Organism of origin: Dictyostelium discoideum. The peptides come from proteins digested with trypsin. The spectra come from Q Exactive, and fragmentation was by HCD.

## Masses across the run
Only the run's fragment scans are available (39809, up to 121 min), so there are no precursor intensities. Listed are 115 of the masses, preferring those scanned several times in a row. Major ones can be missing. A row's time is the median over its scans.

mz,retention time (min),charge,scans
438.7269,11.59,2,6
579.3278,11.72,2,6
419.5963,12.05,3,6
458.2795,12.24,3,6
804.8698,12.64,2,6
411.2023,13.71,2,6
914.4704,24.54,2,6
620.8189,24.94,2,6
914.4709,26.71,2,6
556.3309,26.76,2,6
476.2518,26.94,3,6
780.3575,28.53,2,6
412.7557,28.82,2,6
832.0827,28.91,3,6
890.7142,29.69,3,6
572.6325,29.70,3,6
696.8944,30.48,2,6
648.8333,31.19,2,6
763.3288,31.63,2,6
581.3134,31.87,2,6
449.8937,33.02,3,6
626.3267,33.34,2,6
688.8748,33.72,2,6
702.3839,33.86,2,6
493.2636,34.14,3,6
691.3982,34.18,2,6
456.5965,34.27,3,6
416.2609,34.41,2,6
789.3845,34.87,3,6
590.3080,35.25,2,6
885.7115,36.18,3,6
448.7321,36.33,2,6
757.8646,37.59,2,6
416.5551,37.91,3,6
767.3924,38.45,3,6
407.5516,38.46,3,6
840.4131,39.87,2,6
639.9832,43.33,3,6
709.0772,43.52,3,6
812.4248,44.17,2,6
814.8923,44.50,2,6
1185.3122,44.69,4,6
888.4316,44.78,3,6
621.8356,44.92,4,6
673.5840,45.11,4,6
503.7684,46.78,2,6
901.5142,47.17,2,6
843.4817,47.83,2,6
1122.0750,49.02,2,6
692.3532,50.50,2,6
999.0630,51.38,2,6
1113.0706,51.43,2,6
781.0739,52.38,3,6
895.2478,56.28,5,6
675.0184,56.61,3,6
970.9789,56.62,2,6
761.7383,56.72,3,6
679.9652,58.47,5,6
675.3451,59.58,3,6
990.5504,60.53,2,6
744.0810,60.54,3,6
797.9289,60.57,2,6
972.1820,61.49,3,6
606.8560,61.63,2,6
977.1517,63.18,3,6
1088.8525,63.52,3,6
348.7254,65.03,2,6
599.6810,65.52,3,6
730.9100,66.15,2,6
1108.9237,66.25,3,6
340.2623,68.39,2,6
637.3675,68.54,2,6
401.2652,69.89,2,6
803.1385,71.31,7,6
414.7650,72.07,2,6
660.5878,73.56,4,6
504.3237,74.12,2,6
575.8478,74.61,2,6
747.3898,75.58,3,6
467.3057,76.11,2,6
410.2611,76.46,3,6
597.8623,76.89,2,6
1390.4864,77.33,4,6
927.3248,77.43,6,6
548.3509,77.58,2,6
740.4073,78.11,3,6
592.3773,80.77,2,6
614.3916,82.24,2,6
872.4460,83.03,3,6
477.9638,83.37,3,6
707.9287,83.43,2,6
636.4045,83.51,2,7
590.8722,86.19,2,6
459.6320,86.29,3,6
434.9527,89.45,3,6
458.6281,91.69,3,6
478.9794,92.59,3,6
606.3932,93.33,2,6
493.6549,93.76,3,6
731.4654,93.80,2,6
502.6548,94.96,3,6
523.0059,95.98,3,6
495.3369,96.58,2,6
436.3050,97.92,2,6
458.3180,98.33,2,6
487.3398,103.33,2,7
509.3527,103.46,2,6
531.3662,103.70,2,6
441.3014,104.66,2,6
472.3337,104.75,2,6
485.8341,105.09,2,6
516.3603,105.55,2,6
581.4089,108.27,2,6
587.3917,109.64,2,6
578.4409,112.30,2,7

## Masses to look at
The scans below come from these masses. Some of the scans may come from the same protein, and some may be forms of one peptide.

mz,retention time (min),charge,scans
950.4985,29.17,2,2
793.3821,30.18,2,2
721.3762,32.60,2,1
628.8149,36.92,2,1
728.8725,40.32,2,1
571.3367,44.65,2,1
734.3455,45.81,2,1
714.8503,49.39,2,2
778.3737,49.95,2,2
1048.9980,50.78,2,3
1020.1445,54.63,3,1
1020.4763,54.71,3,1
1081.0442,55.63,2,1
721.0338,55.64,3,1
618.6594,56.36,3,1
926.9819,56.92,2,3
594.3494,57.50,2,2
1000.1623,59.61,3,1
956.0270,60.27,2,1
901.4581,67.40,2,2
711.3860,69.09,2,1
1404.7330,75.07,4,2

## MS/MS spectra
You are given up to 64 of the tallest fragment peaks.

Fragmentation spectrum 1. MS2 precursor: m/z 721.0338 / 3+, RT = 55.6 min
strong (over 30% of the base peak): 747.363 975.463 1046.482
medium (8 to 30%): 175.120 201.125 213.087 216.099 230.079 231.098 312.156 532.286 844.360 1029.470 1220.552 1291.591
Fragment assignments: 175.120 y1+; 201.125 int TV; 213.087 b2-H2O+; 216.099 int SQ; 231.098 b2+; 312.156 b3-H2O+; 747.363 y6+; 1029.470 y9-NH3+; 1046.482 y9+; 1220.552 y11+; 1291.591 y12+
Plausible peptides:
1. ETVLSQLVASSANNSQDLER (prob. 0.90)
Protein: Peptidase S49 domain-containing protein (DDB_G0278333, Q54YA6)

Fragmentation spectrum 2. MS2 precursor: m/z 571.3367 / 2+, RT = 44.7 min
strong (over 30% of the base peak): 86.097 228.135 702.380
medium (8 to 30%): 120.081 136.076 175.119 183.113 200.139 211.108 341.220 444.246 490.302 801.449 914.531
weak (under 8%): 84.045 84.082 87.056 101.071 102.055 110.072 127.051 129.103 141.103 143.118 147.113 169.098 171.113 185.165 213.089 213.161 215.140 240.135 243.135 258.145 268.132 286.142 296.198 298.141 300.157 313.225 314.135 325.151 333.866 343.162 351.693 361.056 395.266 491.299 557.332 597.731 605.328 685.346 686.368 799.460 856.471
Fragment assignments: 86.097 imm L/I; 87.056 imm N; 175.119 y1+; 185.165 int IV-CO; 200.139 a2+; 211.108 b2-NH3+; 213.089 int PD; 213.161 int IV; 215.140 int TI; 228.135 b2+; 313.225 a3+; 314.135 int PDT; 341.220 b3+; 351.693 y6++; 490.302 y4+; 605.328 y5+; 685.346 y6-NH3+; 702.380 y6+; 801.449 y7+; 914.531 y8+
Plausible peptides:
1. LNIVPDTITR (prob. 0.99)
Protein: Peptidase S49 domain-containing protein (DDB_G0278333, Q54YA6)

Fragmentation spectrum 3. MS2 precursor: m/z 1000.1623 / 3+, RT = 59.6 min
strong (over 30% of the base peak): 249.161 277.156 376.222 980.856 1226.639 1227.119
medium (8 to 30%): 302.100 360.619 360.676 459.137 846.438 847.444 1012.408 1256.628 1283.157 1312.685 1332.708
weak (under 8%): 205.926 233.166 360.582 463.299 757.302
Fragment assignments: none
Plausible peptides: not identified

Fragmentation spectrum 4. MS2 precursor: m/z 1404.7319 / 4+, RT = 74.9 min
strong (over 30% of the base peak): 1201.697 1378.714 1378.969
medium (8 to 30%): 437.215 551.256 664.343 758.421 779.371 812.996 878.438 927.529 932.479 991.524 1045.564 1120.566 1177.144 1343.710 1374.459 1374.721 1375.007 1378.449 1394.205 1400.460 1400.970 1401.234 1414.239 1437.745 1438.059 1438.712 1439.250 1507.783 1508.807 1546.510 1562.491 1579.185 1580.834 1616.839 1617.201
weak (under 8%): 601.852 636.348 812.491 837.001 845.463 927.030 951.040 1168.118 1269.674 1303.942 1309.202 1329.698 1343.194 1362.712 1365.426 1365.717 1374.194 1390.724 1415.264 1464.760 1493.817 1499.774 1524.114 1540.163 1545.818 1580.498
Fragment assignments: none
Plausible peptides: unknown

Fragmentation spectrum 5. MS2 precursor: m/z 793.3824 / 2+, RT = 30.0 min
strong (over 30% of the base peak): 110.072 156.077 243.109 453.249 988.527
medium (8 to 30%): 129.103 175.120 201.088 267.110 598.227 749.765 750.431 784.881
Fragment assignments: 110.072 imm H; 156.077 y1+; 201.088 b2+; 243.109 y2+; 267.110 int EH; 453.249 y4+; 598.227 b5+; 988.527 y8+
Plausible peptides:
1. EAMEHPYFKPLSH (prob. 0.90)
Protein: Casein kinase II subunit alpha (casK, Q02720)

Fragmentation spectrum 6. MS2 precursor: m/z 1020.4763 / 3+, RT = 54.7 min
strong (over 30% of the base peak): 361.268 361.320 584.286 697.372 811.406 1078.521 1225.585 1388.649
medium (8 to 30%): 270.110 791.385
Fragment assignments: 270.110 int PDG; 584.286 b5+; 697.372 b6+; 811.406 b7+; 1078.521 y9+; 1225.585 y10+; 1388.649 y11+
Plausible peptides:
1. FDALHLNPDGATDNSTYFSSLHNYTEK isolated at M+2 (prob. 0.55)
2. something else (prob. 0.45)
Protein: Peptidase S49 domain-containing protein (DDB_G0278333, Q54YA6), if the peptide is right

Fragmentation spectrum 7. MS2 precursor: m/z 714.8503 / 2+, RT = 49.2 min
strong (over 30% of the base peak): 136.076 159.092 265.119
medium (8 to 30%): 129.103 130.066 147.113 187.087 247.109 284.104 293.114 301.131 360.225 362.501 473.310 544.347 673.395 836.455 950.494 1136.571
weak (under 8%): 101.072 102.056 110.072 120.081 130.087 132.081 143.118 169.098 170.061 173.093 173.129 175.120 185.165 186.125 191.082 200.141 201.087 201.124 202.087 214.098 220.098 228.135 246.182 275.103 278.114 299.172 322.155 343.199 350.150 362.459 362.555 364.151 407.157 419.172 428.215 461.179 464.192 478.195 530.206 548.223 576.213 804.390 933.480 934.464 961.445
Fragment assignments: 102.056 a1+; 129.103 y1-H2O+; 130.087 y1-NH3+; 136.076 imm Y; 147.113 y1+; 159.092 imm W; 173.093 int EA-CO; 200.141 int LN-CO; 201.087 int EA; 228.135 int LN; 246.182 y2+; 265.119 a2+; 275.103 b2-H2O+; 278.114 int NY; 293.114 b2+; 299.172 int ALN; 301.131 int WN; 322.155 int YW-CO; 343.199 y3-NH3+; 350.150 int YW; 360.225 y3+; 364.151 int YEA; 407.157 int NYE; 428.215 int EALN; 461.179 b3-H2O+; 464.192 int YWN; 473.310 y4+; 478.195 int NYEA; 544.347 y5+; 576.213 b4-NH3+; 673.395 y6+; 836.455 y7+; 933.480 y8-NH3+; 950.494 y8+; 1136.571 y9+
Plausible peptides:
1. EYWNYEALNVK (prob. 0.99)
Protein: Casein kinase II subunit alpha (casK, Q02720)

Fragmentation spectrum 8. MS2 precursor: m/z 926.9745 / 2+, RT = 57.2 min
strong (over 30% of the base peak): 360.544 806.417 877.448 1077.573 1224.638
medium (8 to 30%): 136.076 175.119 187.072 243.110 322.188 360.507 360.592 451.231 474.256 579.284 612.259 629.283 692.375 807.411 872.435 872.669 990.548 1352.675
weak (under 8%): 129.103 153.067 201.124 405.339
Fragment assignments: 175.119 y1+; 187.072 int GE; 201.124 b2+; 243.110 int NQ; 322.188 y2+; 451.231 y3+; 579.284 y4+; 612.259 b6-NH3+; 692.375 y5+; 806.417 y6+; 877.448 y7+; 1077.573 y9+; 1224.638 y10+
Plausible peptides:
1. LSGENQFSLANIQEFR (prob. 0.99)
Protein: Peptidase S49 domain-containing protein (DDB_G0278333, Q54YA6)

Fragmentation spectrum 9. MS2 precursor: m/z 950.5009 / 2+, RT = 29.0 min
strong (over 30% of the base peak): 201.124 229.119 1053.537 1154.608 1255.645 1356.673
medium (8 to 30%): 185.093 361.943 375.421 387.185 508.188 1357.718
Fragment assignments: 201.124 a2+; 229.119 b2+; 1053.537 y11+; 1154.608 y12+; 1255.645 y13+; 1356.673 y14+
Plausible peptides:
1. EVITTTTTTTTTTTSAAAK (prob. 0.90)
Protein: Dihydrolipoamide acetyltransferase component of pyruvate dehydrogenase complex (bkdC, Q54TR7)

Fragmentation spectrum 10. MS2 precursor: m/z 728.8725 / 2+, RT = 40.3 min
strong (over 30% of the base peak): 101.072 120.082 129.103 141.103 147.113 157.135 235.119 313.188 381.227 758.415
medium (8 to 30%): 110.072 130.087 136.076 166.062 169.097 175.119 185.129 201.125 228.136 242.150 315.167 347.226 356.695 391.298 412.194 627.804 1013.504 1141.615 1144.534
Fragment assignments: 101.072 imm Q; 110.072 imm H; 120.082 imm F; 129.103 y1-H2O+; 130.087 y1-NH3+; 147.113 y1+; 157.135 a2+; 185.129 b2+; 235.119 int PH; 242.150 int LQ; 313.188 b3+; 381.227 y3+; 627.804 y10-H2O++; 1013.504 y8+
Plausible peptides:
1. ALQMFDEQLPHK (prob. 0.90)
Protein: Thiamine pyrophosphate-binding enzyme family protein (ilvB, B0G117)

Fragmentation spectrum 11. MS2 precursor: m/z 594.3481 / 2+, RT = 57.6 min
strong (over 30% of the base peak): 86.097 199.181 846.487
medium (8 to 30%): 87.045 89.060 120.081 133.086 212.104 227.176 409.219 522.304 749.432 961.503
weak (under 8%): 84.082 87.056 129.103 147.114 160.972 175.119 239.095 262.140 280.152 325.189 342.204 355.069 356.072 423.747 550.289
Fragment assignments: 86.097 imm L/I; 87.056 imm N; 120.081 imm F; 175.119 y1+; 199.181 a2+; 212.104 int PN; 227.176 b2+; 325.189 int PNI; 342.204 b3+; 409.219 y3+; 423.747 y7++; 522.304 y4+; 749.432 y6+; 846.487 y7+; 961.503 y8+
Plausible peptides:
1. LLDPNIISFR (prob. 0.99)
Protein: Peptidase S49 domain-containing protein (DDB_G0278333, Q54YA6)

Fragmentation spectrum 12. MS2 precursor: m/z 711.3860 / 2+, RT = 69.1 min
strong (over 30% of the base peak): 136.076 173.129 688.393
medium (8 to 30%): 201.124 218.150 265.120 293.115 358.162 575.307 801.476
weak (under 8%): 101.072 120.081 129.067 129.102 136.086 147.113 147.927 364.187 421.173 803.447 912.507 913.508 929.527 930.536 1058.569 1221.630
Fragment assignments: 101.072 imm Q; 129.102 y1-H2O+; 136.076 imm Y; 147.113 y1+; 173.129 a2+; 201.124 b2+; 218.150 y2+; 265.120 int YE-CO; 293.115 int YE; 358.162 int IED; 364.187 b3+; 421.173 int YEQ; 575.307 y5+; 688.393 y6+; 801.476 y7+; 912.507 y8-NH3+; 913.508 y8-NH3+ M+1; 929.527 y8+; 930.536 y8+ M+1; 1058.569 y9+; 1221.630 y10+
Plausible peptides:
1. SLYEQIIEDIAK (prob. 0.99)
Protein: Peptidase S49 domain-containing protein (DDB_G0278333, Q54YA6)

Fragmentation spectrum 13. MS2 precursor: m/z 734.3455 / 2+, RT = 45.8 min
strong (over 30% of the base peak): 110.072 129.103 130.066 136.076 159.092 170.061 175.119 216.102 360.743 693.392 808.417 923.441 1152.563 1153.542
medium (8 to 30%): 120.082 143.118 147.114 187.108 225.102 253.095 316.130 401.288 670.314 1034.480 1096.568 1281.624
Fragment assignments: 136.076 imm Y; 159.092 imm W; 175.119 y1+; 316.130 b2+; 401.288 y3+; 693.392 y5+; 808.417 y6+; 923.441 y7+; 1034.480 y8-NH3+; 1152.563 y9+
Plausible peptides:
1. WETQDDYEIIR (prob. 0.99)
Protein: Casein kinase II subunit alpha (casK, Q02720)

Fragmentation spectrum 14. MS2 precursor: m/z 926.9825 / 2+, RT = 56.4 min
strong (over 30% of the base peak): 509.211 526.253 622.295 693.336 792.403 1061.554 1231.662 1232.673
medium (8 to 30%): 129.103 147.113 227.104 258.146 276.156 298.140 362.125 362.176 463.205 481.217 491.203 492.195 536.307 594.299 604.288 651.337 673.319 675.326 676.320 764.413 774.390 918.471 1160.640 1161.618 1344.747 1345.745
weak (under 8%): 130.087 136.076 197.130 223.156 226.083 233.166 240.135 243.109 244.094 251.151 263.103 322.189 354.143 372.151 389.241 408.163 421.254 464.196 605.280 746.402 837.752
Fragment assignments: 129.103 y1-H2O+; 130.087 y1-NH3+; 147.113 y1+; 197.130 int VP; 223.156 int HL-CO; 226.083 b2-H2O+; 227.104 int PE; 243.109 int NQ; 244.094 b2+; 251.151 int HL; 258.146 y2-H2O+; 263.103 int DF; 276.156 y2+; 298.140 int PEA; 322.189 int HLA; 354.143 b3-H2O+; 372.151 b3+; 389.241 y3+; 421.254 int HLAV; 481.217 a4+; 491.203 b4-H2O+; 509.211 b4+; 526.253 int PEAID; 536.307 y4+; 594.299 a5+; 604.288 b5-H2O+; 622.295 b5+; 651.337 y5+; 673.319 int PEAIDF; 675.326 b6-H2O+; 693.336 b6+; 746.402 y6-H2O+; 764.413 y6+; 774.390 b7-H2O+; 792.403 b7+; 918.471 prec-NH3++; 1061.554 y9+; 1231.662 y11+; 1232.673 y11+ M+1; 1344.747 y12+; 1345.745 y12+ M+1
Plausible peptides:
1. ENQHLAVPEAIDFLEK (prob. 0.99)
Protein: Casein kinase II subunit alpha (casK, Q02720)

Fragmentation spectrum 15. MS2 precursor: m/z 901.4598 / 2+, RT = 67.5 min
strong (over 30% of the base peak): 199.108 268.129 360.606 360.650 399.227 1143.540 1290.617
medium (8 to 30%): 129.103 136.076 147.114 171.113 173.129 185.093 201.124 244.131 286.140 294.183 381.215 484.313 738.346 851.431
Fragment assignments: 129.103 y1-H2O+; 136.076 imm Y; 147.114 y1+; 171.113 a2+; 173.129 int SL-CO; 185.093 int PS; 199.108 b2+; 201.124 int SL; 268.129 b3-H2O+; 286.140 b3+; 294.183 y2+; 381.215 b4-H2O+; 399.227 b4+; 738.346 y6+; 851.431 y7+; 1143.540 y9+; 1290.617 y10+
Plausible peptides:
1. TPSLIFEYINNTDFK (prob. 0.99)
Protein: Casein kinase II subunit alpha (casK, Q02720)

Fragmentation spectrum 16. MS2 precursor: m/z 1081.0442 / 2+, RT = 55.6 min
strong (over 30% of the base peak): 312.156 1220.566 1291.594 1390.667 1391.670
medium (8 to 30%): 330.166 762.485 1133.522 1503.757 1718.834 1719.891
Fragment assignments: 312.156 b3-H2O+; 330.166 b3+; 1133.522 y10+; 1220.566 y11+; 1291.594 y12+; 1390.667 y13+; 1391.670 y13+ M+1; 1503.757 y14+; 1718.834 y16+
Plausible peptides:
1. ETVLSQLVASSANNSQDLER (prob. 0.90)
Protein: Peptidase S49 domain-containing protein (DDB_G0278333, Q54YA6)

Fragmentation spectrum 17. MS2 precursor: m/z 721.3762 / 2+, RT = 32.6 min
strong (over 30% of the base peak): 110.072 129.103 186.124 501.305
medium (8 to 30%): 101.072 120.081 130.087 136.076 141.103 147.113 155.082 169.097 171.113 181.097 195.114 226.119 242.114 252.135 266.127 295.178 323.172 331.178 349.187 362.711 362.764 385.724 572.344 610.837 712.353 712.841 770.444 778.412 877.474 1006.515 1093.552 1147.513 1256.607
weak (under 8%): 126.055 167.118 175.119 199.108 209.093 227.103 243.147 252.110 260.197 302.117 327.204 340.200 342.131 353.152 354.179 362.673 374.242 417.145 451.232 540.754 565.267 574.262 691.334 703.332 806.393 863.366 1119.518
Fragment assignments: 120.081 imm F; 129.103 y1-H2O+; 130.087 y1-NH3+; 136.076 imm Y; 147.113 y1+; 169.097 b2-NH3+; 186.124 b2+; 260.197 y2+; 331.178 b3-H2O+; 349.187 b3+; 374.242 y3+; 565.267 b5+; 712.353 prec-H2O++; 778.412 y7+; 877.474 y8+; 1006.515 y9+; 1093.552 y10+; 1256.607 y11+
Plausible peptides:
1. GKYSEVFEGANIK (prob. 0.99)
Protein: Casein kinase II subunit alpha (casK, Q02720)

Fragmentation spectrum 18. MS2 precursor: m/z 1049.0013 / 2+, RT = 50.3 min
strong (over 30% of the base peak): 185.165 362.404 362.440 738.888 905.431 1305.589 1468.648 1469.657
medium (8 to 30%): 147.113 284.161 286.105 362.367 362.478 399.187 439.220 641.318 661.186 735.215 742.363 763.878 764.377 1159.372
Fragment assignments: 147.113 y1+; 185.165 a2+; 439.220 y3+; 641.318 y5+; 742.363 y6+; 905.431 y7+; 1305.589 y11+; 1468.648 y12+; 1469.657 y12+ M+1
Plausible peptides:
1. LVDSTLYGDEVYTTTYEK (prob. 0.90)
Protein: Peptidase S49 domain-containing protein (DDB_G0278333, Q54YA6)

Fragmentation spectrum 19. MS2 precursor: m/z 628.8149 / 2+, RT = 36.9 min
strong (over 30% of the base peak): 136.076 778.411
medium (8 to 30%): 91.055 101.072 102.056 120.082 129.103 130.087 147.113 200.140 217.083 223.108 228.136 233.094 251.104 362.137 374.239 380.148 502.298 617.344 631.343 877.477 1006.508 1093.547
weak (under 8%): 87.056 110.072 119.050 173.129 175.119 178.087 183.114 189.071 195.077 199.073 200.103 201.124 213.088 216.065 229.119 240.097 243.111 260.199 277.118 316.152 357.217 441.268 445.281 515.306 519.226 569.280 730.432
Relative to scan 17, this peptide measures about 185.12 Da lighter. Shared peaks include that scan's y1+, y2+, y3+, y7+, y8+, y9+ and y10+. Shifted by that mass: that scan's b5+ to 380.148 (b3+ here).
Fragment assignments: 87.056 imm N; 102.056 imm E; 120.082 imm F; 129.103 y1-H2O+; 130.087 y1-NH3+; 136.076 imm Y; 147.113 y1+; 199.073 int SE-H2O; 200.140 int NI-CO; 201.124 int EV-CO; 217.083 int SE; 223.108 a2+; 228.136 int NI; 229.119 int EV; 233.094 b2-H2O+; 243.111 int GAN; 251.104 b2+; 260.199 y2+; 277.118 int FE; 316.152 int SEV; 357.217 y3-NH3+; 362.137 b3-H2O+; 374.239 y3+; 380.148 b3+; 445.281 y4+; 502.298 y5+; 631.343 y6+; 778.411 y7+; 877.477 y8+; 1006.508 y9+; 1093.547 y10+
Plausible peptides:
1. YSEVFEGANIK (prob. 0.99)
Protein: Casein kinase II subunit alpha (casK, Q02720)

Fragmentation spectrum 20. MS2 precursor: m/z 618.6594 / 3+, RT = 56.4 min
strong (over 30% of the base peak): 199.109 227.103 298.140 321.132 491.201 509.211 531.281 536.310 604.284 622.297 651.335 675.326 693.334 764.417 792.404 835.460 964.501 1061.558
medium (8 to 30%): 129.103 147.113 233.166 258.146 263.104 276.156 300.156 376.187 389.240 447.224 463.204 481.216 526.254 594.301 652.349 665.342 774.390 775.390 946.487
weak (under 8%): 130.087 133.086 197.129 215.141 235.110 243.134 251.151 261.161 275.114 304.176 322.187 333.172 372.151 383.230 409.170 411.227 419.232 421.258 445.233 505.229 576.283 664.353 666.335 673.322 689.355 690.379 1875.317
Fragment assignments: 129.103 y1-H2O+; 130.087 y1-NH3+; 147.113 y1+; 197.129 int VP; 199.109 int PE-CO; 215.141 int LE-CO; 227.103 int PE; 233.166 int FL-CO; 235.110 int DF-CO; 243.134 int LE; 251.151 int HL; 258.146 y2-H2O+; 261.161 int FL; 263.104 int DF; 276.156 y2+; 298.140 int PEA; 300.156 int AID; 322.187 int HLA; 372.151 b3+; 376.187 int IDF; 389.240 y3+; 411.227 int PEAI; 421.258 int HLAV; 445.233 b8++; 447.224 int AIDF; 481.216 a4+; 491.201 b4-H2O+; 505.229 int DFLE; 509.211 b4+; 526.254 int PEAID; 531.281 y9++; 536.310 y4+; 594.301 a5+; 604.284 b5-H2O+; 622.297 b5+; 651.335 y5+; 665.342 a6+; 673.322 int PEAIDF; 675.326 b6-H2O+; 693.334 b6+; 764.417 y6+; 774.390 b7-H2O+; 775.390 b7-H2O+ M+1; 792.404 b7+; 835.460 y7+; 946.487 y8-H2O+; 964.501 y8+; 1061.558 y9+
Plausible peptides:
1. ENQHLAVPEAIDFLEK isolated at M+1 (prob. 0.99)
Protein: Casein kinase II subunit alpha (casK, Q02720)

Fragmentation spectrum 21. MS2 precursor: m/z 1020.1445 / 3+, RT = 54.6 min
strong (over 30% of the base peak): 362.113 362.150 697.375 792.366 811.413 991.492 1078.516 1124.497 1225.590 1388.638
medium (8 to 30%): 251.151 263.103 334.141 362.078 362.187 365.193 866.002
Fragment assignments: 251.151 int LH; 263.103 b2+; 334.141 b3+; 365.193 int HLN; 697.375 b6+; 811.413 b7+; 991.492 y8+; 1078.516 y9+; 1225.590 y10+; 1388.638 y11+
Plausible peptides:
1. FDALHLNPDGATDNSTYFSSLHNYTEK isolated at M+1 (prob. 0.60)
2. FDALHLNPDGATDN(deam)STYFSSLHNYTEK (prob. 0.25)
The extra dalton could be deamidation or an isotope peak.
Protein: Peptidase S49 domain-containing protein (DDB_G0278333, Q54YA6)

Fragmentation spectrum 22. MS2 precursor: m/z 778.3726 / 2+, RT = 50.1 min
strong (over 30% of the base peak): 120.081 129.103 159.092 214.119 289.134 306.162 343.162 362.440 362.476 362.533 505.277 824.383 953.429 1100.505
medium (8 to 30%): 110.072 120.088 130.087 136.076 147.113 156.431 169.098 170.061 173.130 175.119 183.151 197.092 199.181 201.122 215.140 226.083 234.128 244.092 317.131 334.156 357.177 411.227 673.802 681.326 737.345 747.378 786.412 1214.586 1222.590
Fragment assignments: 120.081 imm F; 129.103 y1-H2O+; 130.087 y1-NH3+; 147.113 y1+; 197.092 b2-NH3+; 214.119 b2+; 343.162 b3+; 357.177 int NEL; 737.345 y7+; 824.383 y8+; 953.429 y9+; 1100.505 y10+
Plausible peptides:
1. VNELFESGPFSSDK (prob. 0.99)
Protein: Peptidase S49 domain-containing protein (DDB_G0278333, Q54YA6)

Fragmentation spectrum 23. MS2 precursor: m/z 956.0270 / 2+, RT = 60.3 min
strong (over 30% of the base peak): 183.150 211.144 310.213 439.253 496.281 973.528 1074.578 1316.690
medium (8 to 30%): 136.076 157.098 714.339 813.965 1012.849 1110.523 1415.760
Fragment assignments: 157.098 b2+; 183.150 int PL-CO; 211.144 int PL; 310.213 int PLV; 496.281 b5+; 973.528 y9+; 1074.578 y10+; 1316.690 y12+; 1415.760 y13+
Plausible peptides:
1. VGEPLVEITPESSIAEIK (prob. 0.90)
Protein: Dihydrolipoamide acetyltransferase component of pyruvate dehydrogenase complex (bkdC, Q54TR7)

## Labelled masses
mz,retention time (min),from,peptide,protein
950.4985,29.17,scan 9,EVITTTTTTTTTTTSAAAK,bkdC
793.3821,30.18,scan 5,EAMEHPYFKPLSH,casK
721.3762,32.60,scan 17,GKYSEVFEGANIK,casK
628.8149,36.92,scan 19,YSEVFEGANIK,casK
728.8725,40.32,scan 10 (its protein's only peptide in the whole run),ALQMFDEQLPHK,ilvB (rests on one peptide)
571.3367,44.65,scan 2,LNIVPDTITR,Peptidase S49 domain-containing protein (Q54YA6)
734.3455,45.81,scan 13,WETQDDYEIIR,casK
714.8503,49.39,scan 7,EYWNYEALNVK,casK
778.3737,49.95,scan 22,VNELFESGPFSSDK,Peptidase S49 domain-containing protein (Q54YA6)
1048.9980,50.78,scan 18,LVDSTLYGDEVYTTTYEK,Peptidase S49 domain-containing protein (Q54YA6)
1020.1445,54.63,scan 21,FDALHLNPDGATDNSTYFSSLHNYTEK isolated at M+1 (uncertain),Peptidase S49 domain-containing protein (Q54YA6)
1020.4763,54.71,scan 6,FDALHLNPDGATDNSTYFSSLHNYTEK isolated at M+2 (uncertain),"Peptidase S49 domain-containing protein (Q54YA6), if the peptide is right"
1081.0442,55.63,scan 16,ETVLSQLVASSANNSQDLER,Peptidase S49 domain-containing protein (Q54YA6)
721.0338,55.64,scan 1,ETVLSQLVASSANNSQDLER,Peptidase S49 domain-containing protein (Q54YA6)
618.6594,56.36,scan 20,ENQHLAVPEAIDFLEK isolated at M+1,casK
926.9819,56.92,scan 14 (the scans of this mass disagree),ENQHLAVPEAIDFLEK,casK
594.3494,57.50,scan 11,LLDPNIISFR,Peptidase S49 domain-containing protein (Q54YA6)
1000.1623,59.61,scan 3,unknown,-
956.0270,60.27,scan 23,VGEPLVEITPESSIAEIK,bkdC
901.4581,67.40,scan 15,TPSLIFEYINNTDFK,casK
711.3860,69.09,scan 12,SLYEQIIEDIAK,Peptidase S49 domain-containing protein (Q54YA6)
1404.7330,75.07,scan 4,unknown,-

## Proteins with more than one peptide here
- Scans 1, 2, 8, 11, 12, 16, 18, 21 and 22: 8 peptides of Peptidase S49 domain-containing protein (DDB_G0278333, Q54YA6). These scans cover residues 82-91, 113-128, 194-203, 232-243, 252-265, 271-288, 454-480 and 564-583 of its 649 residues. Scan 6 may belong here too.
- Scans 5, 7, 13, 14, 15, 17, 19 and 20: 7 peptides of Casein kinase II subunit alpha (casK, Q02720). These scans cover residues 30-51, 56-68, 116-130, 296-311 and 325-337 of its 337 residues.
- Scans 9 and 23: 2 peptides of Dihydrolipoamide acetyltransferase component of pyruvate dehydrogenase complex (bkdC, Q54TR7). These scans cover residues 144-161 and 267-285 of its 517 residues.